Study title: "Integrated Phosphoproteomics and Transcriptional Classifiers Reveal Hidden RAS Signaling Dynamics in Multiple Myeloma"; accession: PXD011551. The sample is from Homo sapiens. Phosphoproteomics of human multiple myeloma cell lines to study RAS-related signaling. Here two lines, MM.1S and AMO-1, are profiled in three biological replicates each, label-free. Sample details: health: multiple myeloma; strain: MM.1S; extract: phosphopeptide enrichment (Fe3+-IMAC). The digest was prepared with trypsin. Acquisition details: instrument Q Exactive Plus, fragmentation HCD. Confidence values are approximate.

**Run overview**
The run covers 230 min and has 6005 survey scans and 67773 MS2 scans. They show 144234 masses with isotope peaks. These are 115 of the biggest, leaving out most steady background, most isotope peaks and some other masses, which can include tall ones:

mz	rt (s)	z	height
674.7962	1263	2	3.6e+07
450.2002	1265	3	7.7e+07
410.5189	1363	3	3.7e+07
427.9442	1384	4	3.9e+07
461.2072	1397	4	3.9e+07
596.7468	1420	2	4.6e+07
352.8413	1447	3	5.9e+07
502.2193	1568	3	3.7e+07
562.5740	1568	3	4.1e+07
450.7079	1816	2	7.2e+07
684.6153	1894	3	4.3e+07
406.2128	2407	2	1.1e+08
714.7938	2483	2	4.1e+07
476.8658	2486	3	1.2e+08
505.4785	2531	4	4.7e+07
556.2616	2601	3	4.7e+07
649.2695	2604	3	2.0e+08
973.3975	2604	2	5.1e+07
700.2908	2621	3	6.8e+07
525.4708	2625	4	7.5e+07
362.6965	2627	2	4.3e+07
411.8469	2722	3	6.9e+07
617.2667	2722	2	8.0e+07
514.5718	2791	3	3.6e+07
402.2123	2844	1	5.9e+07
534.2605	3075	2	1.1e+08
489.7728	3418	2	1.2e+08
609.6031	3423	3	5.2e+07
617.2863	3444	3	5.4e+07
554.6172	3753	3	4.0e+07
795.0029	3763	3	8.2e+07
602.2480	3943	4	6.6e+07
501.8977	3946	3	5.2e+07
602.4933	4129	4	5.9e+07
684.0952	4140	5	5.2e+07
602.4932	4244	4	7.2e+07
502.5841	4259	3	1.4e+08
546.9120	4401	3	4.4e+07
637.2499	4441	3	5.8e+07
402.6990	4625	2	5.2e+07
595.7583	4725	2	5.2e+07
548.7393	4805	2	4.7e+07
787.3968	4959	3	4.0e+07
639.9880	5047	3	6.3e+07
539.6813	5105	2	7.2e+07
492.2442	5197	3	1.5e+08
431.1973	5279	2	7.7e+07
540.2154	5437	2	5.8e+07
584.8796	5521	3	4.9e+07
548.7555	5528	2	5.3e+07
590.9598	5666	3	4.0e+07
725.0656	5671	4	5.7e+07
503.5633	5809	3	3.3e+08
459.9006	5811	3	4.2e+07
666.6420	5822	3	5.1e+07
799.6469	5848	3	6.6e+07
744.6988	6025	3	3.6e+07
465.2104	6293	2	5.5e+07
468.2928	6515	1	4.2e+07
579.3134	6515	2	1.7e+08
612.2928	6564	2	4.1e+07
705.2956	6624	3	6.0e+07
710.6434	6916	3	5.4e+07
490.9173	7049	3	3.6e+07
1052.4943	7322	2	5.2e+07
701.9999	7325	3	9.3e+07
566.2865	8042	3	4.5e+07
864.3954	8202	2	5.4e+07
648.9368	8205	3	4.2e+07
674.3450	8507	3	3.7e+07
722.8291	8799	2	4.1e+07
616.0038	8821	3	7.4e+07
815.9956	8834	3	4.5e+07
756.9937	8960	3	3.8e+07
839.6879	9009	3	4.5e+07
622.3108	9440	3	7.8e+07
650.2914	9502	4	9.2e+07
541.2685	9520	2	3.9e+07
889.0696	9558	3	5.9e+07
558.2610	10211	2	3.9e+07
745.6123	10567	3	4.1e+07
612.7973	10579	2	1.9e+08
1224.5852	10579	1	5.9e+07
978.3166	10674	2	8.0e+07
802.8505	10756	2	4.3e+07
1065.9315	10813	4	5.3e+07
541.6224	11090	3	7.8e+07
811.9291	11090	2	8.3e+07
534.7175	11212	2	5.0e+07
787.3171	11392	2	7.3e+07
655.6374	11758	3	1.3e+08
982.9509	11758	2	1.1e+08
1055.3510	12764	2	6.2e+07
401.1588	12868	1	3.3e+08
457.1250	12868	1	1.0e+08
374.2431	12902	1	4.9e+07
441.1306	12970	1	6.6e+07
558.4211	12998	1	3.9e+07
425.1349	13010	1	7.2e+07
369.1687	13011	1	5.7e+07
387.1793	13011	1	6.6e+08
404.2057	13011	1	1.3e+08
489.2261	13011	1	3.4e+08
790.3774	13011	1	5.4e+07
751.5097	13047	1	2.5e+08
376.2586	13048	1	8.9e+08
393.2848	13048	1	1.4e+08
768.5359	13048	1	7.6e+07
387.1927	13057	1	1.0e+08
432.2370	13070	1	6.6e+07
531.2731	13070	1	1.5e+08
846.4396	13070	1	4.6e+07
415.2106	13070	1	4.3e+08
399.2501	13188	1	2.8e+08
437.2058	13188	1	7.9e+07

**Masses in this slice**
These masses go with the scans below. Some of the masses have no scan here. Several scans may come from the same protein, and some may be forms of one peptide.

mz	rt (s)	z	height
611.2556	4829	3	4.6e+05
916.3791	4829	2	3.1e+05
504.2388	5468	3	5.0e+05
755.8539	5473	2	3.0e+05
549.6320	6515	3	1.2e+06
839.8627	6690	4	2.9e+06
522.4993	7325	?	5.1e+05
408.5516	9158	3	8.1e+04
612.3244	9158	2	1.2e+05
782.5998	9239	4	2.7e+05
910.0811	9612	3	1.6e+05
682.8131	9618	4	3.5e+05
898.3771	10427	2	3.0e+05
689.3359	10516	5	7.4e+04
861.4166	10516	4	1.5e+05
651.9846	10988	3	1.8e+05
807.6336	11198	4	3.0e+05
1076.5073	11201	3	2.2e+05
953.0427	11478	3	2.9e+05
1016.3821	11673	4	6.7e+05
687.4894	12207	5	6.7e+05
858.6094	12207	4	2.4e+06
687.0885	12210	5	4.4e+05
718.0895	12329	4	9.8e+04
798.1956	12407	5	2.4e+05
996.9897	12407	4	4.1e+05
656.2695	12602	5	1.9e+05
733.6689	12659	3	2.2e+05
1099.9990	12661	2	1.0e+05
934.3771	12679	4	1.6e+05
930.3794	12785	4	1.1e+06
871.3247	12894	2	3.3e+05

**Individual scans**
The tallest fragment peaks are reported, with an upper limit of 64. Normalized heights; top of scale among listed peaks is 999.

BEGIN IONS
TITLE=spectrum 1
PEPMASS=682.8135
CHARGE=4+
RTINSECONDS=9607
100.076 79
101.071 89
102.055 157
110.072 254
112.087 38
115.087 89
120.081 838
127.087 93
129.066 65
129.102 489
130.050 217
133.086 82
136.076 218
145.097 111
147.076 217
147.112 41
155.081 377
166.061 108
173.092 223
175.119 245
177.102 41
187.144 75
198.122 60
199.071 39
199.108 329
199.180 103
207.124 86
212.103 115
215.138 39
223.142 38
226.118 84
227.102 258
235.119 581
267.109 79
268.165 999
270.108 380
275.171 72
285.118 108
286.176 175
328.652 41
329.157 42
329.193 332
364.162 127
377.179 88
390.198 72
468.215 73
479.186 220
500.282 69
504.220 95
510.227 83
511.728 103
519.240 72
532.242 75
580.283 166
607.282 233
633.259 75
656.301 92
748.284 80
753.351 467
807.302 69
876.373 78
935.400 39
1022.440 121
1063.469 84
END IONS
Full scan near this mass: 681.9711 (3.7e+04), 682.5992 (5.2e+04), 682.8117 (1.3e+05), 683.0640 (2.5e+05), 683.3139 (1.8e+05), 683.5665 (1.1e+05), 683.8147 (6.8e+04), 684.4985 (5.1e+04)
Assignments:
- imm Q, 101.071
- imm E, 102.055
- imm H, 110.072
- imm R-NH3, 112.087
- imm F, 120.081
- y1-H2O, 129.066
- y1-NH3, 130.050
- a2, 145.097
- y1, 147.076
- b2-H2O, 155.081
- b2, 173.092
- TL-CO internal, 187.144
- PE-CO internal, 199.108
- PH-CO internal, 207.124
- TL internal, 215.138
- PE internal, 227.102
- PH internal, 235.119
- HE internal, 267.109
- b3-H2O, 268.165
- PGD internal, 270.108
- y2, 275.171
- b3, 286.176
- y5++, 328.652
- PHE internal, 364.162
- y6++, 377.179
- y3, 390.198
- DPHE internal, 479.186
- PGDPH internal, 504.220
- HEDK internal, 510.227
- y9++, 511.728
- y4, 519.240
- PHEDK internal, 607.282
- PGDPHE internal, 633.259
- y5, 656.301
- y6, 753.351
Proposed peptide: ATLLPEAGRS(ph)PEEAGFPGDPHEDKQ
Confidence: 90%
Source protein: Proline-rich protein 15 (PRR15, Q8IV56)

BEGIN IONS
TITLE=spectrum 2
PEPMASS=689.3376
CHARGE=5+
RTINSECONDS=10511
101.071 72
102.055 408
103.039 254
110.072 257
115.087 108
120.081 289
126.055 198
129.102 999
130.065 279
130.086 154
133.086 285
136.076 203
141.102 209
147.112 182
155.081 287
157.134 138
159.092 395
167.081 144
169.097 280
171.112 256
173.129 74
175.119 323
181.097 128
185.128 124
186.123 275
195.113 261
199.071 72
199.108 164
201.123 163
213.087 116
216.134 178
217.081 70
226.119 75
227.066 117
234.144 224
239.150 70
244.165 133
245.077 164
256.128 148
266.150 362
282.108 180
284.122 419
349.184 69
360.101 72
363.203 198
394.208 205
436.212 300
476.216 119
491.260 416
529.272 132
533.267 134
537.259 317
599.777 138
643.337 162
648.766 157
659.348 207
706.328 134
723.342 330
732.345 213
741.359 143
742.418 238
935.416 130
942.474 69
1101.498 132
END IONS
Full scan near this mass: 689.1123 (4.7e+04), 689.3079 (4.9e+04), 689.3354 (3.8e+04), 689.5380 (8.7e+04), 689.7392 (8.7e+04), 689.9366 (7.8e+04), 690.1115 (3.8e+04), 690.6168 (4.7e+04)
Assignments:
- imm Q, 101.071
- imm E, 102.055
- imm W, 159.092
- y1, 175.119
- b2-NH3, 199.108
- b2, 216.134
- APG internal, 226.119
- PPA internal, 266.150
- PGE internal, 284.122
- y3, 349.184
- PPPA internal, 363.203
- PPAQ internal, 394.208
- y4, 436.212
- PPPAQ internal, 491.260
- y5, 537.259
- y11-H3PO4++, 599.777
- b7, 643.337
- y11++, 648.766
- y6-NH3, 706.328
- y6, 723.342
- y14-H3PO4++, 732.345
- b8, 742.418
- y8, 935.416
- y10-H3PO4, 1101.498
Proposed peptide: SKEAAVGVPPPAQPAPGEPTPPAPPS(ph)PDWTSSSR
Confidence: 90%
Source protein: Proline-rich protein 15 (PRR15, Q8IV56)

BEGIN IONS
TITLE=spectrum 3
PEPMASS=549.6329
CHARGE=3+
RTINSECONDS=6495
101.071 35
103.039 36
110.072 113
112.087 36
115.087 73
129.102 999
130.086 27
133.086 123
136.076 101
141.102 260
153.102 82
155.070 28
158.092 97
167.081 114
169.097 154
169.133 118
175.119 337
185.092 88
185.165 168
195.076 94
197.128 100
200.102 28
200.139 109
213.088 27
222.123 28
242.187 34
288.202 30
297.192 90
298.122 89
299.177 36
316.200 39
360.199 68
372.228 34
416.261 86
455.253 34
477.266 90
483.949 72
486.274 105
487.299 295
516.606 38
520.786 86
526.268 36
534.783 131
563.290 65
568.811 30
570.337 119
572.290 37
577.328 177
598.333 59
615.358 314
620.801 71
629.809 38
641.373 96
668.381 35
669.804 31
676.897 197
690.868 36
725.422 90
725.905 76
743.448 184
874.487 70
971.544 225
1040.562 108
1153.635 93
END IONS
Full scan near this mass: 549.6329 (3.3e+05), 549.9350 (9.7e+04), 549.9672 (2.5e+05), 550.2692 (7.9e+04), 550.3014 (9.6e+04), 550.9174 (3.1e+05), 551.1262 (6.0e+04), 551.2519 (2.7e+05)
Assignments:
- imm Q, 101.071
- imm R-NH3, 112.087
- PA-CO internal, 141.102
- y1-NH3, 158.092
- PA internal, 169.097
- a2, 169.133
- y1, 175.119
- b2, 197.128
- QA internal, 200.102
- AK internal, 200.139
- KL internal, 242.187
- y2, 288.202
- PAK internal, 297.192
- y6++, 372.228
- y3, 416.261
- y8++, 486.274
- y4, 487.299
- y13+++, 516.606
- y9-H3PO4++, 520.786
- b10-NH3++, 572.290
- y10-H3PO4++, 577.328
- y5-NH3, 598.333
- y5, 615.358
- y11-H3PO4++, 641.373
- y12-H3PO4++, 676.897
- y13-H3PO4++, 725.422
- y6, 743.448
- y7, 874.487
- y8, 971.544
- y9-H3PO4, 1040.562
- y10-H3PO4, 1153.635
Proposed peptide: VPAKLS(ph)PMKQAQLR
Confidence: 99%
Source protein: Nuclear pore complex protein Nup214 (NUP214, P35658)

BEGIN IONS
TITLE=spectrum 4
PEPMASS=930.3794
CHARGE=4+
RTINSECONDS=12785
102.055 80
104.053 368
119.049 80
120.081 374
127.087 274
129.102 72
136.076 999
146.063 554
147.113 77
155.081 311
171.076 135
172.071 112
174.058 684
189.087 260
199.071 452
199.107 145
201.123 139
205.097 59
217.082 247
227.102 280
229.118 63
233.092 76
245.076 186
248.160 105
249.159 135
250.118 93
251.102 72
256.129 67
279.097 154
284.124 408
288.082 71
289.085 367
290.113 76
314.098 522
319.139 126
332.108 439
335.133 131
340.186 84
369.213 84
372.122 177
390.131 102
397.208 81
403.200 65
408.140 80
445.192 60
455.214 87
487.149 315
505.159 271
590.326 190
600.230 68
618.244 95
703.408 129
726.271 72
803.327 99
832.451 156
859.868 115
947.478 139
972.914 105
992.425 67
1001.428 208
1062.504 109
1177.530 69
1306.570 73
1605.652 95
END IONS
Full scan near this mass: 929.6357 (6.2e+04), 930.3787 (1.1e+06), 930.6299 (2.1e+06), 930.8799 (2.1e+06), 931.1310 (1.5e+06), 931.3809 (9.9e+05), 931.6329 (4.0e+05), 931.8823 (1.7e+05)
Assignments:
- imm E, 102.055
- imm M, 104.053
- imm F, 120.081
- GP-CO internal, 127.087
- y1-H2O, 129.102
- imm Y, 136.076
- a1, 146.063
- y1, 147.113
- GP internal, 155.081
- GN internal, 172.071
- b1, 174.058
- DT-CO internal, 189.087
- DT-H2O internal, 199.071
- PE-CO internal, 199.107
- DL-CO internal, 201.123
- FG internal, 205.097
- DT internal, 217.082
- PE internal, 227.102
- DL internal, 229.118
- DE internal, 245.076
- y2, 248.160
- YD-CO internal, 251.102
- YD internal, 279.097
- GPE internal, 284.124
- b2, 289.085
- DTD-H2O internal, 314.098
- FGN internal, 319.139
- DTD internal, 332.108
- GNY internal, 335.133
- PEL internal, 340.186
- b3-H2O, 372.122
- b3, 390.131
- IGPE internal, 397.208
- YDE internal, 408.140
- DTDL internal, 445.192
- PELD internal, 455.214
- b4-H2O, 487.149
- b4, 505.159
- y5, 590.326
- b5-H2O, 600.230
- b5, 618.244
- y6, 703.408
- y14-H3PO4++, 803.327
- y7, 832.451
- y15-H3PO4++, 859.868
- y8, 947.478
- y17-H3PO4++, 972.914
- y18-H3PO4++, 1001.428
- y9, 1062.504
- y10, 1177.530
- y11, 1306.570
- y14-H3PO4, 1605.652
Proposed peptide: (ac)-MDTDLYDEFGNYIGPELDS(ph)DEDDDELGRETK
Confidence: 99%
Source protein: 116 kDa U5 small nuclear ribonucleoprotein component (EFTUD2, Q15029)

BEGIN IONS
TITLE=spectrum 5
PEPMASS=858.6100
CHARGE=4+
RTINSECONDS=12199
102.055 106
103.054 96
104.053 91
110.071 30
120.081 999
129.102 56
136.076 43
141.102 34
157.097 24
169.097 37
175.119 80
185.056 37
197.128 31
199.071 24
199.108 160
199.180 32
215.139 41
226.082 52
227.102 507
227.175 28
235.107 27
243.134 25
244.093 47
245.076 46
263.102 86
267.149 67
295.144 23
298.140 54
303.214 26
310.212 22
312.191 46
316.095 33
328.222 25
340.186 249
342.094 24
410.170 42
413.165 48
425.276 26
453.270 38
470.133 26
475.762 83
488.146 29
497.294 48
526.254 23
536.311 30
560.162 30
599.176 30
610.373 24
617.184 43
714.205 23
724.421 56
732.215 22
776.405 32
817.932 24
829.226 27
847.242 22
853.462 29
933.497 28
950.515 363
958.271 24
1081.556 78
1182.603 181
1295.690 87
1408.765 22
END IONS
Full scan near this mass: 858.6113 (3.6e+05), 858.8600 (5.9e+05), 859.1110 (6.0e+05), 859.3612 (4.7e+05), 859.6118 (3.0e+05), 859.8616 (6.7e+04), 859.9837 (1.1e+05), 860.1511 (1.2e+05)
Assignments:
- imm E, 102.055
- imm M, 104.053
- imm H, 110.071
- imm F, 120.081
- AP-CO internal, 141.102
- AP internal, 169.097
- y1, 175.119
- IT-H2O internal, 197.128
- PE-CO internal, 199.108
- II-CO internal, 199.180
- IT internal, 215.139
- EN-H2O internal, 226.082
- PE internal, 227.102
- II internal, 227.175
- FD-CO internal, 235.107
- EI internal, 243.134
- EN internal, 244.093
- DE internal, 245.076
- FD internal, 263.102
- FF-CO internal, 267.149
- FF internal, 295.144
- APE internal, 298.140
- y2, 303.214
- IIT-H2O internal, 310.212
- IIT internal, 328.222
- PEI internal, 340.186
- FFD internal, 410.170
- DAPE internal, 413.165
- PEII internal, 453.270
- y8++, 475.762
- b5-H3PO4, 488.146
- y4, 497.294
- y5, 610.373
- b6-H3PO4, 617.184
- y6, 724.421
- b7-H3PO4, 732.215
- y14++, 817.932
- b8-H3PO4, 847.242
- y7, 853.462
- y8-NH3, 933.497
- y8, 950.515
- y9, 1081.556
- y10, 1182.603
- y11, 1295.690
- y12, 1408.765
Proposed peptide: GDMS(ph)DEDDENEFFDAPEIITMPENLGHKR
Confidence: 99%
Source protein: Oxysterol-binding protein 1 (OSBP, P22059)

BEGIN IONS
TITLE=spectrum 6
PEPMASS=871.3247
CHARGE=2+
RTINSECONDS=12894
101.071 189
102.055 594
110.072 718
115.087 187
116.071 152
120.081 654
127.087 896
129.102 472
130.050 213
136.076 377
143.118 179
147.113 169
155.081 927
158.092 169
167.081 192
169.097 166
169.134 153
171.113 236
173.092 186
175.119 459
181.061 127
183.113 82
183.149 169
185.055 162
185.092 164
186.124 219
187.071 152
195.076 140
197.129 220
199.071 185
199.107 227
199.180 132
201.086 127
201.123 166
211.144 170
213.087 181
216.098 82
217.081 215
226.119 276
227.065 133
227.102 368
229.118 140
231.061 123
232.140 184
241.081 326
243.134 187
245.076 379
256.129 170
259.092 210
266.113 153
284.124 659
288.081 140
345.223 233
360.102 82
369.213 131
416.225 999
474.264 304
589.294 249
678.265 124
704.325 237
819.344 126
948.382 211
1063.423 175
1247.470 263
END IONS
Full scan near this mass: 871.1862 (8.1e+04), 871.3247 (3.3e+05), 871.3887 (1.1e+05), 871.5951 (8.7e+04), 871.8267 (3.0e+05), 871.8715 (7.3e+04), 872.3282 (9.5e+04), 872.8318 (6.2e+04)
Assignments:
- imm E, 102.055
- a2, 127.087
- b2, 155.081
- y1-NH3, 158.092
- y1, 175.119
- y2, 232.140
- a3, 256.129
- b3-H2O, 266.113
- b3, 284.124
- y3, 345.223
- DED internal, 360.102
- y4, 474.264
- y5, 589.294
- y6, 704.325
- y7, 819.344
- y8, 948.382
- y9, 1063.423
- y11-H3PO4, 1247.470
Proposed peptide: GPELDS(ph)DEDDDELGR
Confidence: 99%
Source protein: 116 kDa U5 small nuclear ribonucleoprotein component (EFTUD2, Q15029)

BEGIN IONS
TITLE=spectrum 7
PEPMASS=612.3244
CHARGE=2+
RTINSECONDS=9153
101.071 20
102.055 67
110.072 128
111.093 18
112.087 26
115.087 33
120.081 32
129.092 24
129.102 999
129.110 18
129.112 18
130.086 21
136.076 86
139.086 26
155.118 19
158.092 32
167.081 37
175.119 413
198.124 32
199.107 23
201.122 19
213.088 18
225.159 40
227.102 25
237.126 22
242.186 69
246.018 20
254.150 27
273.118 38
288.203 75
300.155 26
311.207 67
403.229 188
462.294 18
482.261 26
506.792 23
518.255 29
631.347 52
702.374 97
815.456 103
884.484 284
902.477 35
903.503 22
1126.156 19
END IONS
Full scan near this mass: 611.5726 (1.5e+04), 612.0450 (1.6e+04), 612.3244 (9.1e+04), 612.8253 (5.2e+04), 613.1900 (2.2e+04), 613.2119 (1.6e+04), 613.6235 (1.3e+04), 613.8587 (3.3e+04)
Assignments:
- imm R-NH3, 112.087
- imm R, 129.112
- y1-NH3, 158.092
- y1, 175.119
- b2-NH3, 225.159
- b2, 242.186
- y2-NH3, 273.118
- ALD internal, 300.155
- b3-H3PO4, 311.207
- y3, 403.229
- y9-H3PO4++, 506.792
- y4, 518.255
- y5, 631.347
- y6, 702.374
- y7, 815.456
- y8-H3PO4, 884.484
Proposed peptide: LKS(ph)LALDIDR
Confidence: 99%
Source protein: BET1-like protein (BET1L, Q9NYM9)

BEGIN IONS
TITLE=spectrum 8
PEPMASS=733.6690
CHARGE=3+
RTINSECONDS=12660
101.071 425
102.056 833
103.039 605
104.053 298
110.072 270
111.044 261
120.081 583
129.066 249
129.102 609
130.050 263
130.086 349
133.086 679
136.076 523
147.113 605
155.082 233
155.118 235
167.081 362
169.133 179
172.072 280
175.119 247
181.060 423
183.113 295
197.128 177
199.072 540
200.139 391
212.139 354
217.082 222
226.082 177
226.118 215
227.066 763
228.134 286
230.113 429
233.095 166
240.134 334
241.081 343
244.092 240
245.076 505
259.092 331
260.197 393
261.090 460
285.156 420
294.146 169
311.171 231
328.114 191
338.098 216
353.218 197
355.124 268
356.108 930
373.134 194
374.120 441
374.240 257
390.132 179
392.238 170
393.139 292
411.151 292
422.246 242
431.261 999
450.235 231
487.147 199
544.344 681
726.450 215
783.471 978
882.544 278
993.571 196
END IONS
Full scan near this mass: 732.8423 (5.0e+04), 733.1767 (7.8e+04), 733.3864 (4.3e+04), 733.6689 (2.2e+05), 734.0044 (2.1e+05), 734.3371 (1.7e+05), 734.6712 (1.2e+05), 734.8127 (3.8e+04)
Assignments:
- imm Q, 101.071
- a1, 102.056
- imm M, 104.053
- y1-H2O, 129.102
- y1-NH3, 130.086
- y1, 147.113
- a2, 217.082
- b2-H2O, 227.066
- b2, 245.076
- y2, 260.197
- QVG internal, 285.156
- EEN-H2O internal, 355.124
- b3-H2O, 356.108
- EEN internal, 373.134
- b3, 374.120
- y3, 374.240
- EME internal, 390.132
- y8-H3PO4++, 392.238
- y4, 431.261
- b4-H2O, 487.147
- y5, 544.344
- y7-H3PO4, 726.450
- y8-H3PO4, 783.471
- y9-H3PO4, 882.544
Proposed peptide: EDEMEENLTQVGS(ph)ILGNLK
Confidence: 99%
Source protein: Synaptosomal-associated protein 23 (SNAP23, O00161)

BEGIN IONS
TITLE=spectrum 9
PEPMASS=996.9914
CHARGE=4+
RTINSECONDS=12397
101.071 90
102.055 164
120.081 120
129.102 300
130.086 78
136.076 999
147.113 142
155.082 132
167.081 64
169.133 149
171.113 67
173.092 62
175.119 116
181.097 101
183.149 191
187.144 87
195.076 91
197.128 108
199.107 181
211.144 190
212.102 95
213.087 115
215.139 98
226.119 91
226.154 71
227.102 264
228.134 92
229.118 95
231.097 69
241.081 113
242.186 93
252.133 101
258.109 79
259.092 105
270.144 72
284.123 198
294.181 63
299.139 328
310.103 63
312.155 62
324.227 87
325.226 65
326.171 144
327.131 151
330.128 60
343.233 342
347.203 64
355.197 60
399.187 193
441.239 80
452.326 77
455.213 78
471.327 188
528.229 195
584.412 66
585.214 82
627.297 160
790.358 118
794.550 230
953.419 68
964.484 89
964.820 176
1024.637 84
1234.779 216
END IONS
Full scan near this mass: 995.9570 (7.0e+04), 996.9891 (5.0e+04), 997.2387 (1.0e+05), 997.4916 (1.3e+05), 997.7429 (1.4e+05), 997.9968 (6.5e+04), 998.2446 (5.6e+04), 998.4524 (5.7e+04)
Assignments:
- imm Q, 101.071
- imm E, 102.055
- y1-H2O, 129.102
- y1-NH3, 130.086
- imm Y, 136.076
- y1, 147.113
- PTA-H2O internal, 252.133
- PTA internal, 270.144
- GPE internal, 284.123
- a2, 299.139
- PII internal, 324.227
- PEV internal, 326.171
- b2, 327.131
- AEE internal, 330.128
- y3, 343.233
- PTAE internal, 399.187
- PIIK internal, 452.326
- PEVE internal, 455.213
- y4, 471.327
- PTAEE internal, 528.229
- y5, 584.412
- PTAEEV internal, 627.297
- y7, 794.550
- b8, 953.419
- y9, 1024.637
- y11, 1234.779
Proposed peptide: YYPTAEEVY(ph)GPEVETIVQEEDTQPLTEPIIKPVK
Confidence: 45%
Next best: YYPTAEEVYGPEVET(ph)IVQEEDTQPLTEPIIKPVK (confidence 25%); YYPTAEEVYGPEVETIVQEEDT(ph)QPLTEPIIKPVK (confidence 20%)
Source protein: 116 kDa U5 small nuclear ribonucleoprotein component (EFTUD2, Q15029)

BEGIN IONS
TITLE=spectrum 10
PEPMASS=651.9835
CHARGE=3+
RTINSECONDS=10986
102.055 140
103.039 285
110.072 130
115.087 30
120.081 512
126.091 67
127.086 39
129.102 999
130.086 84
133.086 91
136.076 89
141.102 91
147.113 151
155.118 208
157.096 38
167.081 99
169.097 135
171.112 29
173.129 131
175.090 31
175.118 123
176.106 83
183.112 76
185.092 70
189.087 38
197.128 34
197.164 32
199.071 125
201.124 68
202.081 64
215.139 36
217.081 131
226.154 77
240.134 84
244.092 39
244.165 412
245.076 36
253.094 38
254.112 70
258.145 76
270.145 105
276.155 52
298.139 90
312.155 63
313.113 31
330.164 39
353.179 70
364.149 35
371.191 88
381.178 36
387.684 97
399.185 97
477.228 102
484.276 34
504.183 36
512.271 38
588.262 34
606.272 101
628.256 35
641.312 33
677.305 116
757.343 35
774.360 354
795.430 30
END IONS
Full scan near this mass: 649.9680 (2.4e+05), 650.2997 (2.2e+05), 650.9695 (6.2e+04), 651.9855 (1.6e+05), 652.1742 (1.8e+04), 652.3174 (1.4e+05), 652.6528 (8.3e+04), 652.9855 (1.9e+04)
Assignments:
- imm E, 102.055
- y1-H2O, 129.102
- y1-NH3, 130.086
- y1, 147.113
- a2, 173.129
- b2-H2O, 183.112
- b2, 201.124
- y2-H2O, 258.145
- b3-H3PO4, 270.145
- y2, 276.155
- PAE internal, 298.139
- LES-H2O internal, 312.155
- LES internal, 330.164
- y7++, 387.684
- b4-H3PO4, 399.185
- y4, 477.228
- b5-H3PO4, 512.271
- y5-H2O, 588.262
- y5, 606.272
- PAESNE internal, 628.256
- b6-H3PO4, 641.312
- y6, 677.305
- y7-NH3, 757.343
- y7, 774.360
Proposed peptide: SLS(ph)ELESLKLPAESNEK
Confidence: 55%
Next best: S(ph)LSELESLKLPAESNEK (confidence 30%); SLSELES(ph)LKLPAESNEK (confidence 15%)
Source protein: Oxysterol-binding protein 1 (OSBP, P22059)

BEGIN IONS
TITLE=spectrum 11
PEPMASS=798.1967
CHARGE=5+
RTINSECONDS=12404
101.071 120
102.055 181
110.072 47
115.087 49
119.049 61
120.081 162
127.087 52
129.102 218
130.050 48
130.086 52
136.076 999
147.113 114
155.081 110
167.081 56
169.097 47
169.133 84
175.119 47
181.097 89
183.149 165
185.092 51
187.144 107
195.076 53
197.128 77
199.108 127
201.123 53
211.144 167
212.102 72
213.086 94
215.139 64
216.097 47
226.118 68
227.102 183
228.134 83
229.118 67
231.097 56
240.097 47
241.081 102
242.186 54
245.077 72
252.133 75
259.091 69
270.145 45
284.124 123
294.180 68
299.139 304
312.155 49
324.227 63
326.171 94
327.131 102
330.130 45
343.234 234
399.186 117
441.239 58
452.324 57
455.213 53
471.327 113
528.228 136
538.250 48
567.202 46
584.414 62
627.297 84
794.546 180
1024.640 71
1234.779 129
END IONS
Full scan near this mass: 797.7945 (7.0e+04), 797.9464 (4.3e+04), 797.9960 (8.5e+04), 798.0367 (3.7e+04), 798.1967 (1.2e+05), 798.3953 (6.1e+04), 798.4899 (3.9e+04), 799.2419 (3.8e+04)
Assignments:
- imm Q, 101.071
- imm E, 102.055
- y1-H2O, 129.102
- y1-NH3, 130.086
- imm Y, 136.076
- y1, 147.113
- PTA-H2O internal, 252.133
- PTA internal, 270.145
- GPE internal, 284.124
- a2, 299.139
- PII internal, 324.227
- PEV internal, 326.171
- b2, 327.131
- AEE internal, 330.130
- y3, 343.234
- PTAE internal, 399.186
- PIIK internal, 452.324
- PEVE internal, 455.213
- y4, 471.327
- PTAEE internal, 528.228
- y5, 584.414
- PTAEEV internal, 627.297
- y7, 794.546
- y9, 1024.640
- y11, 1234.779
Proposed peptide: YYPTAEEVY(ph)GPEVETIVQEEDTQPLTEPIIKPVK isolated at M+2
Confidence: 30%
Next best: YYPT(ph)AEEVYGPEVETIVQEEDTQPLTEPIIKPVK isolated at M+2 (confidence 10%); YYPTAEEVYGPEVET(ph)IVQEEDTQPLTEPIIKPVK isolated at M+2 (confidence 5%); YYPTAEEVYGPEVETIVQEEDT(ph)QPLTEPIIKPVK isolated at M+2 (confidence 5%)
Source protein: 116 kDa U5 small nuclear ribonucleoprotein component (EFTUD2, Q15029), if the peptide is right

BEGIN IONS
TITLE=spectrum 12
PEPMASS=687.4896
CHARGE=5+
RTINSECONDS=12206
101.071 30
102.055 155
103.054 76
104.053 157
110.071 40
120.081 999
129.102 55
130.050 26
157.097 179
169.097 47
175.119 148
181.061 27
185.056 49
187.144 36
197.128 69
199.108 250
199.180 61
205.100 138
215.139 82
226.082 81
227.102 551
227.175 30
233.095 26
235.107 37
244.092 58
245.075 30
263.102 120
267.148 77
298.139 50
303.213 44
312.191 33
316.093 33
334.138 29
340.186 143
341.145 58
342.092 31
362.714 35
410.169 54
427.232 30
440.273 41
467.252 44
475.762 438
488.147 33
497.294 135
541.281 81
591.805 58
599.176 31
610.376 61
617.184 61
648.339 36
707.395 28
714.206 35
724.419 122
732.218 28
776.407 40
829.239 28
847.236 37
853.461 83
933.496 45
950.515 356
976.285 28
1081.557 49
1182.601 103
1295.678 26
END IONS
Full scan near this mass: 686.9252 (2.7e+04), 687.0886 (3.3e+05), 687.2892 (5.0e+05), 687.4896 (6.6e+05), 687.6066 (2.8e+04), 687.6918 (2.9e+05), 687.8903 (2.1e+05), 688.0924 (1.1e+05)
Assignments:
- imm E, 102.055
- imm M, 104.053
- imm H, 110.071
- imm F, 120.081
- AP internal, 169.097
- y1, 175.119
- IT-CO internal, 187.144
- IT-H2O internal, 197.128
- PE-CO internal, 199.108
- II-CO internal, 199.180
- TM-CO internal, 205.100
- IT internal, 215.139
- EN-H2O internal, 226.082
- PE internal, 227.102
- II internal, 227.175
- TM internal, 233.095
- FD-CO internal, 235.107
- EN internal, 244.092
- DE internal, 245.075
- FD internal, 263.102
- APE internal, 298.139
- y2, 303.213
- FDA internal, 334.138
- PEI internal, 340.186
- PEN internal, 341.145
- y6++, 362.714
- FFD internal, 410.169
- y7++, 427.232
- y3, 440.273
- y8-NH3++, 467.252
- y8++, 475.762
- b5-H3PO4, 488.147
- y4, 497.294
- y9++, 541.281
- y10++, 591.805
- y5, 610.376
- b6-H3PO4, 617.184
- y6-NH3, 707.395
- y6, 724.419
- b7-H3PO4, 732.218
- b8-H3PO4, 847.236
- y7, 853.461
- y8-NH3, 933.496
- y8, 950.515
- b9-H3PO4, 976.285
- y9, 1081.557
- y10, 1182.601
- y11, 1295.678
Proposed peptide: GDMS(ph)DEDDENEFFDAPEIITMPENLGHKR isolated at M+2
Confidence: 95%
Source protein: Oxysterol-binding protein 1 (OSBP, P22059)

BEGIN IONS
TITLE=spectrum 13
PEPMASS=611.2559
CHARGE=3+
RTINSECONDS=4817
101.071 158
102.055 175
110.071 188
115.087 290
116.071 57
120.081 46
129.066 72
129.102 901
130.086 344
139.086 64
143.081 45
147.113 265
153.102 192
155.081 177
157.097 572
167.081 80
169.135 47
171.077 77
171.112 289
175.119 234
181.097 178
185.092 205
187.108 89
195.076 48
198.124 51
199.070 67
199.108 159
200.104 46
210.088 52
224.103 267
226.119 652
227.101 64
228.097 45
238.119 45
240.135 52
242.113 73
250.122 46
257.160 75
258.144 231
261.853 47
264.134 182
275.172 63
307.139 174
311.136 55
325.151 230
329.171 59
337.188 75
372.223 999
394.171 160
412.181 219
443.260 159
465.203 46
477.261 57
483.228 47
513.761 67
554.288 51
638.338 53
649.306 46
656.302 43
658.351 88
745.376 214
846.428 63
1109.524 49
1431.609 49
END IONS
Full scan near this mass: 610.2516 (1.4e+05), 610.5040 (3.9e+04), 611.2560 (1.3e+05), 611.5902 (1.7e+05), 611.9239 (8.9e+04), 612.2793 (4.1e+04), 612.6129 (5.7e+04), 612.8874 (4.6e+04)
Assignments:
- imm Q, 101.071
- y1-H2O, 129.102
- y1-NH3, 130.086
- y1, 147.113
- PG internal, 155.081
- a2, 157.097
- b2-H2O, 167.081
- PT-CO internal, 171.112
- PT-H2O internal, 181.097
- b2, 185.092
- PQ-CO internal, 198.124
- PT internal, 199.108
- QA internal, 200.104
- b3-H2O, 224.103
- PQ internal, 226.119
- b3, 242.113
- y2-H2O, 257.160
- y2-NH3, 258.144
- y2, 275.172
- b4-H2O, 311.136
- y3, 372.223
- b5-H3PO4, 412.181
- y4, 443.260
- y10-H3PO4++, 513.761
- y5-NH3, 554.288
- y6, 658.351
- y7, 745.376
- y8, 846.428
Proposed peptide: SPGST(ph)PTT(ph)PTSSQAPQK
Confidence: 45%
Next best: SPGS(ph)TPTT(ph)PTSSQAPQK (confidence 30%); SPGSTPT(ph)T(ph)PTSSQAPQK (confidence 15%); S(ph)PGSTPTT(ph)PTSSQAPQK (confidence 5%)
Source protein: Nuclear pore complex protein Nup214 (NUP214, P35658)

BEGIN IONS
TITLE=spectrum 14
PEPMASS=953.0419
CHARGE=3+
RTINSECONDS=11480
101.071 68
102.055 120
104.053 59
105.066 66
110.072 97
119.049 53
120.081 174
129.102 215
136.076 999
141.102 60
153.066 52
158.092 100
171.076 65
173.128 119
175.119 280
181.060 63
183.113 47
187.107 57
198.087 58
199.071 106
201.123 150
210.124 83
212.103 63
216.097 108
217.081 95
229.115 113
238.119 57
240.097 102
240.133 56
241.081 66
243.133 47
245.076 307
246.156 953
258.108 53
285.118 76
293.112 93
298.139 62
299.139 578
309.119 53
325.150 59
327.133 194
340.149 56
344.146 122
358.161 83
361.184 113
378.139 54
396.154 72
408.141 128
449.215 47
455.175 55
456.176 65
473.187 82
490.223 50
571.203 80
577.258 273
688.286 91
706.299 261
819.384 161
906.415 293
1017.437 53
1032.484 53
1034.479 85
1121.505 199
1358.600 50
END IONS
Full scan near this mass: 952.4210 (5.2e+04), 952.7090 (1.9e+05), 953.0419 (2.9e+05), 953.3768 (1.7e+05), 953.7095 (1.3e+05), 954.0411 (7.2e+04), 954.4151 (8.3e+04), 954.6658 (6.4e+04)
Assignments:
- imm Q, 101.071
- imm E, 102.055
- imm Y, 136.076
- y1-NH3, 158.092
- SL-CO internal, 173.128
- y1, 175.119
- SL-H2O internal, 183.113
- VS internal, 187.107
- SQ-H2O internal, 198.087
- ES-H2O internal, 199.071
- SL internal, 201.123
- SQ internal, 216.097
- ES internal, 217.081
- LE internal, 243.133
- ED internal, 245.076
- y2, 246.156
- YE internal, 293.112
- a2, 299.139
- b2-H2O, 309.119
- b2, 327.133
- EDL-H2O internal, 340.149
- DLD internal, 344.146
- EDL internal, 358.161
- y3, 361.184
- YED internal, 408.141
- b3, 456.176
- EDLD internal, 473.187
- y4, 490.223
- b4, 571.203
- y5, 577.258
- y6-H2O, 688.286
- y6, 706.299
- y7, 819.384
- y8, 906.415
- y9, 1034.479
- y10, 1121.505
Proposed peptide: YYEDLDEVS(ph)STSS(ph)VSQSLESEDAR isolated at M+1
Confidence: 15%
Next best: YYEDLDEVSSTS(ph)S(ph)VSQSLESEDAR isolated at M+1 (confidence 15%); YYEDLDEVSS(ph)TSS(ph)VSQSLESEDAR isolated at M+1 (confidence 15%); YYEDLDEVS(ph)STS(ph)SVSQSLESEDAR isolated at M+1 (confidence 10%)
Source protein: Nuclear pore complex protein Nup214 (NUP214, P35658), if the peptide is right

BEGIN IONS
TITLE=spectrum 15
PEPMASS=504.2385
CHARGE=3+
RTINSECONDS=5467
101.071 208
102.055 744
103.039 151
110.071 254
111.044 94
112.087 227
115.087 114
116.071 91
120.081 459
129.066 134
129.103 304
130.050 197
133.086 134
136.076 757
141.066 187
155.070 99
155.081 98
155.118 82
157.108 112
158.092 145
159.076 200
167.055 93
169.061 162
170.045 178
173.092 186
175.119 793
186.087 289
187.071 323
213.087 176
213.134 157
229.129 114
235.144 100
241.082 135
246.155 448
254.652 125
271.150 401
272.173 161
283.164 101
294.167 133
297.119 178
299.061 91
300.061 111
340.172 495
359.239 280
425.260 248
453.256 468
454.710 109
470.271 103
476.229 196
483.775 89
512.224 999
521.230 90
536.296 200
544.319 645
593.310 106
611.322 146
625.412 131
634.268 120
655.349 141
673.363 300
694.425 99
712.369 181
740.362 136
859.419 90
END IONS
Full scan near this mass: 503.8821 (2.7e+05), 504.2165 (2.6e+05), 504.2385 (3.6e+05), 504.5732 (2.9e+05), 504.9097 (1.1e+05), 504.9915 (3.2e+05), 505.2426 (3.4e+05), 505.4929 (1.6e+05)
Assignments:
- imm Q, 101.071
- imm E, 102.055
- imm R-NH3, 112.087
- y1-H2O, 157.108
- y1-NH3, 158.092
- y1, 175.119
- y2-NH3, 229.129
- y2, 246.155
- b2, 271.150
- b3-H3PO4, 340.172
- y3, 359.239
- b4-H3PO4, 453.256
- y4-NH3, 470.271
- y5, 544.319
- b6-H3PO4, 611.322
- b5-H2O, 634.268
- y6-H2O, 655.349
- y6, 673.363
- b7-H3PO4, 740.362
- y8, 859.419
Proposed peptide: RNS(ph)LTGEEGQLAR
Confidence: 99%
Source protein: Sphingosine-1-phosphate phosphatase 1 (SGPP1, Q9BX95)

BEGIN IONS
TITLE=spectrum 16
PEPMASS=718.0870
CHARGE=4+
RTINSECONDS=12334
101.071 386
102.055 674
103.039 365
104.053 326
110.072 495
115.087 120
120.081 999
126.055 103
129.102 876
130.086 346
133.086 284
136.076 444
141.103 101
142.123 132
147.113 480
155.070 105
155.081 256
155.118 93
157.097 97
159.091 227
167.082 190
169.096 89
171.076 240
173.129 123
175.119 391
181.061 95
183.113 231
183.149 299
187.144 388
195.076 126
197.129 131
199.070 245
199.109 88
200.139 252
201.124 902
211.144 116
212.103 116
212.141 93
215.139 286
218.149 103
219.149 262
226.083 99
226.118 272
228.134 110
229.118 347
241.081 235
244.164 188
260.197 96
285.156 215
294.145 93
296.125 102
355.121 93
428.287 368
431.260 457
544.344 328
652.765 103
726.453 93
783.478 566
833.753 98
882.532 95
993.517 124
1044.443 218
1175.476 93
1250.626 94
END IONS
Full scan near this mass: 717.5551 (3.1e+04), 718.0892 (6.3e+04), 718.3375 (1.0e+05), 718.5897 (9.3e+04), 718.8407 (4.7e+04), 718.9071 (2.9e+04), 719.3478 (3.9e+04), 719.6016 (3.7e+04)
Relative to scan 8, the neutral mass is about 670.33 Da heavier. Shared peaks include scan 8's y1, y2, y4 and y5. Moved by the same mass: that scan's b3 to 1044.443 (b9 here).
Assignments:
- imm Q, 101.071
- imm E, 102.055
- imm M, 104.053
- y1-H2O, 129.102
- y1-NH3, 130.086
- y1, 147.113
- a2, 187.144
- b2-H2O, 197.129
- b2, 215.139
- y2, 260.197
- QVG internal, 285.156
- y4, 431.260
- y5, 544.344
- b11++, 652.765
- y7-H3PO4, 726.453
- y8-H3PO4, 783.478
- y9-H3PO4, 882.532
- b9, 1044.443
- b10, 1175.476
Proposed peptide: ITNDAREDEMEENLTQVGS(ph)ILGNLK
Confidence: 90%
Source protein: Synaptosomal-associated protein 23 (SNAP23, O00161)

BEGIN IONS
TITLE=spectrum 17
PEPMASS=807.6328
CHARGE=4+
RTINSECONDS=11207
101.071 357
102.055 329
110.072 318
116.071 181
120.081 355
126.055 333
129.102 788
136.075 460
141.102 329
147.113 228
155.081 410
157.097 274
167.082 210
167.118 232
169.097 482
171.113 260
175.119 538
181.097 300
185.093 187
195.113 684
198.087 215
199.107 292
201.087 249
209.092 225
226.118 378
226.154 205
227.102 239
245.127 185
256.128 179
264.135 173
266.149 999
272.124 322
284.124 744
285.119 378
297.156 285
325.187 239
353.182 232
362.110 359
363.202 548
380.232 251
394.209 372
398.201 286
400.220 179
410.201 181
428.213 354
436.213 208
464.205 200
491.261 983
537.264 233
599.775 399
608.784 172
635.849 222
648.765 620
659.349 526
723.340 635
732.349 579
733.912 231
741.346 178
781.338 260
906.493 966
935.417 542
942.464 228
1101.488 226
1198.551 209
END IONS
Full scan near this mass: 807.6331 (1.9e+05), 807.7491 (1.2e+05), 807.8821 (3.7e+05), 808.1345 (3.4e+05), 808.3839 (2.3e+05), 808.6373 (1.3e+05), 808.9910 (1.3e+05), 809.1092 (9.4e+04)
Against scan 2, the neutral mass is about 215.15 Da lighter. Shared peaks include scan 2's y1, y4, y5, y6, y8 and y11++.
Assignments:
- imm Q, 101.071
- a1, 102.055
- y1, 175.119
- b2, 201.087
- APG internal, 226.118
- y2-NH3, 245.127
- PPA internal, 266.149
- b3, 272.124
- PGE internal, 284.124
- PAQ internal, 297.156
- b4-H2O, 353.182
- PPS(ph) internal, 362.110
- PPPA internal, 363.202
- PPAQ internal, 394.209
- a5, 400.220
- b5-H2O, 410.201
- b5, 428.213
- y4, 436.213
- PPPAQ internal, 491.261
- y5, 537.264
- y11-H3PO4++, 599.775
- y11++, 648.765
- y6, 723.340
- y14-H3PO4++, 732.349
- y14++, 781.338
- y8, 935.417
- y10-H3PO4, 1101.488
- y11-H3PO4, 1198.551
Proposed peptide: EAAVGVPPPAQPAPGEPTPPAPPS(ph)PDWTSSSR
Confidence: 90%
Source protein: Proline-rich protein 15 (PRR15, Q8IV56)

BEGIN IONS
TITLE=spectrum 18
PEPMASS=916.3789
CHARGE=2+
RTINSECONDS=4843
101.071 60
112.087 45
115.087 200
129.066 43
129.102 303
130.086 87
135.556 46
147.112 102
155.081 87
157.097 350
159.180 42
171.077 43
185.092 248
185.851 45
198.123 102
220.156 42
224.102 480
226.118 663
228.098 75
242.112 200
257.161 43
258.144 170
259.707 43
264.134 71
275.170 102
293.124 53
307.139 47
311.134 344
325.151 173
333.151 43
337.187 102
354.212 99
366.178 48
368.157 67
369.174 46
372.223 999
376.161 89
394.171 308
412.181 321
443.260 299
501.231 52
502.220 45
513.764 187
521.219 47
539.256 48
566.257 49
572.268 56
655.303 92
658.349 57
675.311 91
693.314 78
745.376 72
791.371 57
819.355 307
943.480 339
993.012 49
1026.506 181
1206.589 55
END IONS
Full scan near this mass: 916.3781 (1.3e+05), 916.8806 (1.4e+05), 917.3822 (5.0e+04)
Assignments:
- imm Q, 101.071
- y1-H2O, 129.102
- y1-NH3, 130.086
- y1, 147.112
- PG internal, 155.081
- a2, 157.097
- b2, 185.092
- PQ-CO internal, 198.123
- b3-H2O, 224.102
- PQ internal, 226.118
- b3, 242.112
- y2-H2O, 257.161
- y2-NH3, 258.144
- y2, 275.170
- b4-H2O, 311.134
- y3-H2O, 354.212
- y3, 372.223
- b5-H3PO4, 412.181
- y4, 443.260
- PTSSQ internal, 501.231
- y10-H3PO4++, 513.764
- PTSSQA internal, 572.268
- y6, 658.349
- y7, 745.376
- y9, 943.480
Proposed peptide: SPGST(ph)PTT(ph)PTSSQAPQK
Confidence: 50%
Next best: SPGS(ph)TPTT(ph)PTSSQAPQK (confidence 45%)
Source protein: Nuclear pore complex protein Nup214 (NUP214, P35658)

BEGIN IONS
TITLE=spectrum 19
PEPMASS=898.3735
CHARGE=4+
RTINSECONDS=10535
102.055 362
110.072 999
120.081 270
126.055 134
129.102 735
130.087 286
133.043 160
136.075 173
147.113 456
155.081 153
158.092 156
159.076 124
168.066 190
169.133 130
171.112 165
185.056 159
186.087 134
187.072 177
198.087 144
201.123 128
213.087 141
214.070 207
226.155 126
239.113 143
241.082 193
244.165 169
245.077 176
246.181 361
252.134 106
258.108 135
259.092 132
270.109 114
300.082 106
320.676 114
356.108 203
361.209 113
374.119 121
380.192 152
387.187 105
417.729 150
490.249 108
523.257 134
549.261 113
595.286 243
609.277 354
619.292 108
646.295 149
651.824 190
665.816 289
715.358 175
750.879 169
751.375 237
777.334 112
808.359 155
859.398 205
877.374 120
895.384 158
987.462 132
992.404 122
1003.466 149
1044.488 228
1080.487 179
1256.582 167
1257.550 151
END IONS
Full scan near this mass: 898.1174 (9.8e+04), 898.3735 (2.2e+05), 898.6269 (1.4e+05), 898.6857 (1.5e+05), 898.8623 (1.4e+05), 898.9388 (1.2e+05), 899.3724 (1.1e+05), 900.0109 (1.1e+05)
Assignments:
- imm E, 102.055
- imm H, 110.072
- y1-H2O, 129.102
- y1-NH3, 130.087
- imm C(cam), 133.043
- imm Y, 136.075
- y1, 147.113
- GEA internal, 258.108
- PDG internal, 270.109
- b3, 380.192
- y10+++, 387.187
- y5, 646.295
- y6, 777.334
- b8, 859.398
- y8, 987.462
- y9, 1044.488
- y11, 1256.582
- b12-H3PO4, 1257.550
Proposed peptide: IEHTYTGGVDS(ph)DLGEAMSDC(cam)DPDGPLMC(cam)HTTK isolated at M+1
Confidence: 40%
Next best: IEHTYTGGVDSDLGEAMS(ph)DC(cam)DPDGPLMC(cam)HTTK isolated at M+1 (confidence 20%); IEHTY(ph)TGGVDSDLGEAMSDC(cam)DPDGPLMC(cam)HTTK isolated at M+1 (confidence 10%); IEHT(ph)YTGGVDSDLGEAMSDC(cam)DPDGPLMC(cam)HTTK isolated at M+1 (confidence 10%)
Source protein: 116 kDa U5 small nuclear ribonucleoprotein component (EFTUD2, Q15029), if the peptide is right

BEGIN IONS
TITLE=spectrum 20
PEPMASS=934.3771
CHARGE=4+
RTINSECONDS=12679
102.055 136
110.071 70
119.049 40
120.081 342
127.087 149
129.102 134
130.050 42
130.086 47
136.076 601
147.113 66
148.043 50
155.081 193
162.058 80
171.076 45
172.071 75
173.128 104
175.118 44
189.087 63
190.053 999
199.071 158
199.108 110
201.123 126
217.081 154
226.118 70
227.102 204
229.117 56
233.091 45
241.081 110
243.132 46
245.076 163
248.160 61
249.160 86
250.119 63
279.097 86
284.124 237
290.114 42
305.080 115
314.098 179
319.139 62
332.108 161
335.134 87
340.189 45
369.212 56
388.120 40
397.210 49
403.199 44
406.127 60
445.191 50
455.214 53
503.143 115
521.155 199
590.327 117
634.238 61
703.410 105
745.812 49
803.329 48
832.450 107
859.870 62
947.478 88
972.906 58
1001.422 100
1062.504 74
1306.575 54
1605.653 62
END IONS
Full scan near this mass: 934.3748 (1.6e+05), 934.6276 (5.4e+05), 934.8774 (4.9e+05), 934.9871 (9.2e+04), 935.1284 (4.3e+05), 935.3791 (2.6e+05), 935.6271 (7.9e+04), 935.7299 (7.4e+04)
Compared with scan 4, the neutral mass is about 15.99 Da heavier. Shared peaks include that scan's y1, y2, y5, y6, y7, y8, y9 and y11. Moved by the same mass: scan 4's b1 to 190.053, b2 to 305.080, b3 to 406.127, b4 to 521.155, b5 to 634.238.
Assignments:
- imm E, 102.055
- imm F, 120.081
- GP-CO internal, 127.087
- y1-H2O, 129.102
- y1-NH3, 130.086
- imm Y, 136.076
- y1, 147.113
- GP internal, 155.081
- a1, 162.058
- GN internal, 172.071
- DT-CO internal, 189.087
- b1, 190.053
- DT-H2O internal, 199.071
- PE-CO internal, 199.108
- DL-CO internal, 201.123
- DT internal, 217.081
- PE internal, 227.102
- DL internal, 229.117
- b2-CH4SO, 241.081
- EL internal, 243.132
- DE internal, 245.076
- y2, 248.160
- YD internal, 279.097
- GPE internal, 284.124
- b2, 305.080
- DTD-H2O internal, 314.098
- FGN internal, 319.139
- DTD internal, 332.108
- GNY internal, 335.134
- PEL internal, 340.189
- b3-H2O, 388.120
- IGPE internal, 397.210
- b3, 406.127
- DTDL internal, 445.191
- PELD internal, 455.214
- b4-H2O, 503.143
- b4, 521.155
- y5, 590.327
- b5, 634.238
- y6, 703.410
- y13-H3PO4++, 745.812
- y14-H3PO4++, 803.329
- y7, 832.450
- y15-H3PO4++, 859.870
- y8, 947.478
- y18-H3PO4++, 1001.422
- y9, 1062.504
- y11, 1306.575
- y14-H3PO4, 1605.653
Proposed peptide: (ac)-M(ox)DTDLYDEFGNYIGPELDS(ph)DEDDDELGRETK
Confidence: 99%
Source protein: 116 kDa U5 small nuclear ribonucleoprotein component (EFTUD2, Q15029)

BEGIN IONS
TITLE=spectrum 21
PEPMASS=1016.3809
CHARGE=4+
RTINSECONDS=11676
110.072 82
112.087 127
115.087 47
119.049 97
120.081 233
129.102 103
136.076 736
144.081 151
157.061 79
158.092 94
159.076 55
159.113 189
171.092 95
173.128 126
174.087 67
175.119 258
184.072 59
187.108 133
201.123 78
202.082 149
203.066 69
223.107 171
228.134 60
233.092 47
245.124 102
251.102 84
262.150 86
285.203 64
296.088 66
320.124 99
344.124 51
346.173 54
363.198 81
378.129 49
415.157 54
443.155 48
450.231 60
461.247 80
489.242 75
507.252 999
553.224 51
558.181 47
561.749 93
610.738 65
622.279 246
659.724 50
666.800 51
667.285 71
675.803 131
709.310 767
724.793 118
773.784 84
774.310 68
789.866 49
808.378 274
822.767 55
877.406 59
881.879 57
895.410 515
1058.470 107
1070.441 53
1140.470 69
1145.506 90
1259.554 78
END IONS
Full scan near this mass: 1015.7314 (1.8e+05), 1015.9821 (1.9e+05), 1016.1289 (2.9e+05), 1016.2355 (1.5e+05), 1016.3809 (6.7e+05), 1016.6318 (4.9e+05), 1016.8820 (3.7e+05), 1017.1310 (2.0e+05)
Assignments: no ion series assigned
Proposed peptide: unidentified

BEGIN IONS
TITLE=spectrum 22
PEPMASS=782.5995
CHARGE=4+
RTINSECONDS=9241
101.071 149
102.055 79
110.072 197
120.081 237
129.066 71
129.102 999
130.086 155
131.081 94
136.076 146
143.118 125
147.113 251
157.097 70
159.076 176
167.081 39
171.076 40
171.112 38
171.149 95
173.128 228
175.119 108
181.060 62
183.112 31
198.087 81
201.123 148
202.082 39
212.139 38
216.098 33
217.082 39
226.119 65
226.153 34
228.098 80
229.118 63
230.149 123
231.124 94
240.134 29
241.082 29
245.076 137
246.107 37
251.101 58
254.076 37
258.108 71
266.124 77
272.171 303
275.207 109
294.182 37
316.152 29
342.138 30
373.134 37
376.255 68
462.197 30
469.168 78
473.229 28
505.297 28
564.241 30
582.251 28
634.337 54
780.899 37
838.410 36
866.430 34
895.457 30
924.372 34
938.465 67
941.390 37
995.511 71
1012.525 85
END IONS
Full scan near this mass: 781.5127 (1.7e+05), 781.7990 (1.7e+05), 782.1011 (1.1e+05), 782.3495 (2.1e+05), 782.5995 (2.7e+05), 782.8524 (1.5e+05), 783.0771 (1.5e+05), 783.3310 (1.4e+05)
Assignments:
- imm Q, 101.071
- imm E, 102.055
- imm H, 110.072
- y1-H2O, 129.102
- y1-NH3, 130.086
- a2, 131.081
- imm Y, 136.076
- y1, 147.113
- b2, 159.076
- GAS-H2O internal, 198.087
- GAS internal, 216.098
- b3-H2O, 228.098
- b3, 246.107
- y2, 275.207
- b4-H2O, 342.138
- DEQ internal, 373.134
- y3, 376.255
- b5, 473.229
- y4, 505.297
- y5, 634.337
- y12++, 780.899
- y13++, 838.410
- y15++, 938.465
- y8-NH3, 995.511
- y8, 1012.525
Proposed peptide: TGSNIS(ph)GASS(ph)DISLDEQYKHQLEETKK isolated at M+2
Confidence: 25%
Next best: TGSNIS(ph)GAS(ph)SDISLDEQYKHQLEETKK isolated at M+2 (confidence 25%); TGSNISGAS(ph)S(ph)DISLDEQYKHQLEETKK isolated at M+2 (confidence 25%)
Source protein: Oxysterol-binding protein 1 (OSBP, P22059), if the peptide is right

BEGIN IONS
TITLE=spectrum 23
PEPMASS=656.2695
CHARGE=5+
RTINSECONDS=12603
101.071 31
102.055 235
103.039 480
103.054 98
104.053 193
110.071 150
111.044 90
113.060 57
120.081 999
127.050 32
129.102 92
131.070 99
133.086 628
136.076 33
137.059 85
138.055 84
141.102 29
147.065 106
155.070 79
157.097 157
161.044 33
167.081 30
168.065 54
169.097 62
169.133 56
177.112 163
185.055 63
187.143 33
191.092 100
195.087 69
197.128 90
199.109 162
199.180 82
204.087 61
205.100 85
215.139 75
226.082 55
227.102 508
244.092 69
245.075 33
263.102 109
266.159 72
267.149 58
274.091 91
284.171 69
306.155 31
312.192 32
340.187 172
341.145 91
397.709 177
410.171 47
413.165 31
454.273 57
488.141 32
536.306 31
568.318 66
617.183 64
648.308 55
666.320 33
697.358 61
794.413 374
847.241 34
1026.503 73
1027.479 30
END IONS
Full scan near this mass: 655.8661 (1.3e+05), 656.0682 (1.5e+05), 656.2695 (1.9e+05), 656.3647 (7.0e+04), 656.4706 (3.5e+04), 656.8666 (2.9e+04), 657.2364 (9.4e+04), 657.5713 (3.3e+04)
Assignments:
- imm E, 102.055
- imm M, 104.053
- imm H, 110.071
- imm F, 120.081
- y1-H2O, 129.102
- y2-H2O, 266.159
- y2, 284.171
- PEI internal, 340.187
- PEN internal, 341.145
- y7++, 397.709
- FFD internal, 410.171
- DAPE internal, 413.165
- y4, 454.273
- b5-H3PO4, 488.141
- y5, 568.318
- b6-H3PO4, 617.183
- PENLGH internal, 648.308
- y6, 697.358
- y7, 794.413
- b8-H3PO4, 847.241
- y9, 1026.503
Proposed peptide: GDMS(ph)DEDDENEFFDAPEIITMPENLGHK isolated at M+2
Confidence: 85%
Source protein: Oxysterol-binding protein 1 (OSBP, P22059)

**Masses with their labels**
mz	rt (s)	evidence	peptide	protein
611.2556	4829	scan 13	SPGST(ph)PTT(ph)PTSSQAPQK (site uncertain)	NUP214
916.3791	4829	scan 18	SPGST(ph)PTT(ph)PTSSQAPQK (site uncertain)	NUP214
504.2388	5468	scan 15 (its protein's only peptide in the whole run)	RNS(ph)LTGEEGQLAR	SGPP1 (rests on one peptide)
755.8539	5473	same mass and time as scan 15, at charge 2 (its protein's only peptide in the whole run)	RNS(ph)LTGEEGQLAR	SGPP1 (rests on one peptide)
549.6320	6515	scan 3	VPAKLS(ph)PMKQAQLR	NUP214
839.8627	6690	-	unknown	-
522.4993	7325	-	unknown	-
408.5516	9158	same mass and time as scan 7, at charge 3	LKS(ph)LALDIDR	BET1L
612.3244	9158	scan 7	LKS(ph)LALDIDR	BET1L
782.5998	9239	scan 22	TGSNIS(ph)GASS(ph)DISLDEQYKHQLEETKK isolated at M+2 (only a guess)	OSBP, if the peptide is right
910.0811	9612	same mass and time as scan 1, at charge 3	ATLLPEAGRS(ph)PEEAGFPGDPHEDKQ	PRR15
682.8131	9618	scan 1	ATLLPEAGRS(ph)PEEAGFPGDPHEDKQ	PRR15
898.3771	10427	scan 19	IEHTYTGGVDS(ph)DLGEAMSDC(cam)DPDGPLMC(cam)HTTK isolated at M+1 (only a guess)	EFTUD2, if the peptide is right
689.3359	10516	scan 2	SKEAAVGVPPPAQPAPGEPTPPAPPS(ph)PDWTSSSR	PRR15
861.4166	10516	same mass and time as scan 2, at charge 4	SKEAAVGVPPPAQPAPGEPTPPAPPS(ph)PDWTSSSR	PRR15
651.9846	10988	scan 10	SLS(ph)ELESLKLPAESNEK (site uncertain)	OSBP
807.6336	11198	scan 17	EAAVGVPPPAQPAPGEPTPPAPPS(ph)PDWTSSSR	PRR15
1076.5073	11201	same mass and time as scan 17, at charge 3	EAAVGVPPPAQPAPGEPTPPAPPS(ph)PDWTSSSR	PRR15
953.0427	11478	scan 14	YYEDLDEVS(ph)STSS(ph)VSQSLESEDAR isolated at M+1 (only a guess)	NUP214, if the peptide is right
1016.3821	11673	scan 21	unknown	-
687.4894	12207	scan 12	GDMS(ph)DEDDENEFFDAPEIITMPENLGHKR isolated at M+2	OSBP
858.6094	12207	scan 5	GDMS(ph)DEDDENEFFDAPEIITMPENLGHKR	OSBP
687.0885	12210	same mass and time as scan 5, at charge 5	GDMS(ph)DEDDENEFFDAPEIITMPENLGHKR	OSBP
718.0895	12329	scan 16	ITNDAREDEMEENLTQVGS(ph)ILGNLK	SNAP23
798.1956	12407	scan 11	YYPTAEEVY(ph)GPEVETIVQEEDTQPLTEPIIKPVK isolated at M+2 (only a guess)	EFTUD2, if the peptide is right
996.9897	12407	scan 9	YYPTAEEVY(ph)GPEVETIVQEEDTQPLTEPIIKPVK (site uncertain)	EFTUD2
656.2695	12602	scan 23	GDMS(ph)DEDDENEFFDAPEIITMPENLGHK isolated at M+2	OSBP
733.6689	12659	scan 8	EDEMEENLTQVGS(ph)ILGNLK	SNAP23
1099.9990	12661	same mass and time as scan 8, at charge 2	EDEMEENLTQVGS(ph)ILGNLK	SNAP23
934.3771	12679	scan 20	(ac)-M(ox)DTDLYDEFGNYIGPELDS(ph)DEDDDELGRETK	EFTUD2
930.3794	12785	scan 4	(ac)-MDTDLYDEFGNYIGPELDS(ph)DEDDDELGRETK	EFTUD2
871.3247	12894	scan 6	GPELDS(ph)DEDDDELGR	EFTUD2

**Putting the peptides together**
- Scans 1, 2 and 17: 3 peptides of Proline-rich protein 15 (PRR15, Q8IV56). These scans cover residues 24-57 and 105-129 of its 129 residues.
- Scans 3, 13 and 18: 2 peptides of Nuclear pore complex protein Nup214 (NUP214, P35658). These scans cover residues 430-446 and 935-948 of its 2090 residues. Scan 14 may belong here too.
- Scans 4, 6, 9 and 20: 3 peptides of 116 kDa U5 small nuclear ribonucleoprotein component (EFTUD2, Q15029). These scans cover residues 1-31 and 65-98 of its 972 residues. Scans 11 and 19 may belong here too.
- Scans 5, 10, 12 and 23: 3 peptides of Oxysterol-binding protein 1 (OSBP, P22059). These scans cover residues 238-254 and 348-376 of its 807 residues. Scan 22 may belong here too.
- Scans 8 and 16: 2 peptides of Synaptosomal-associated protein 23 (SNAP23, O00161). These scans cover residues 143-167 of its 211 residues.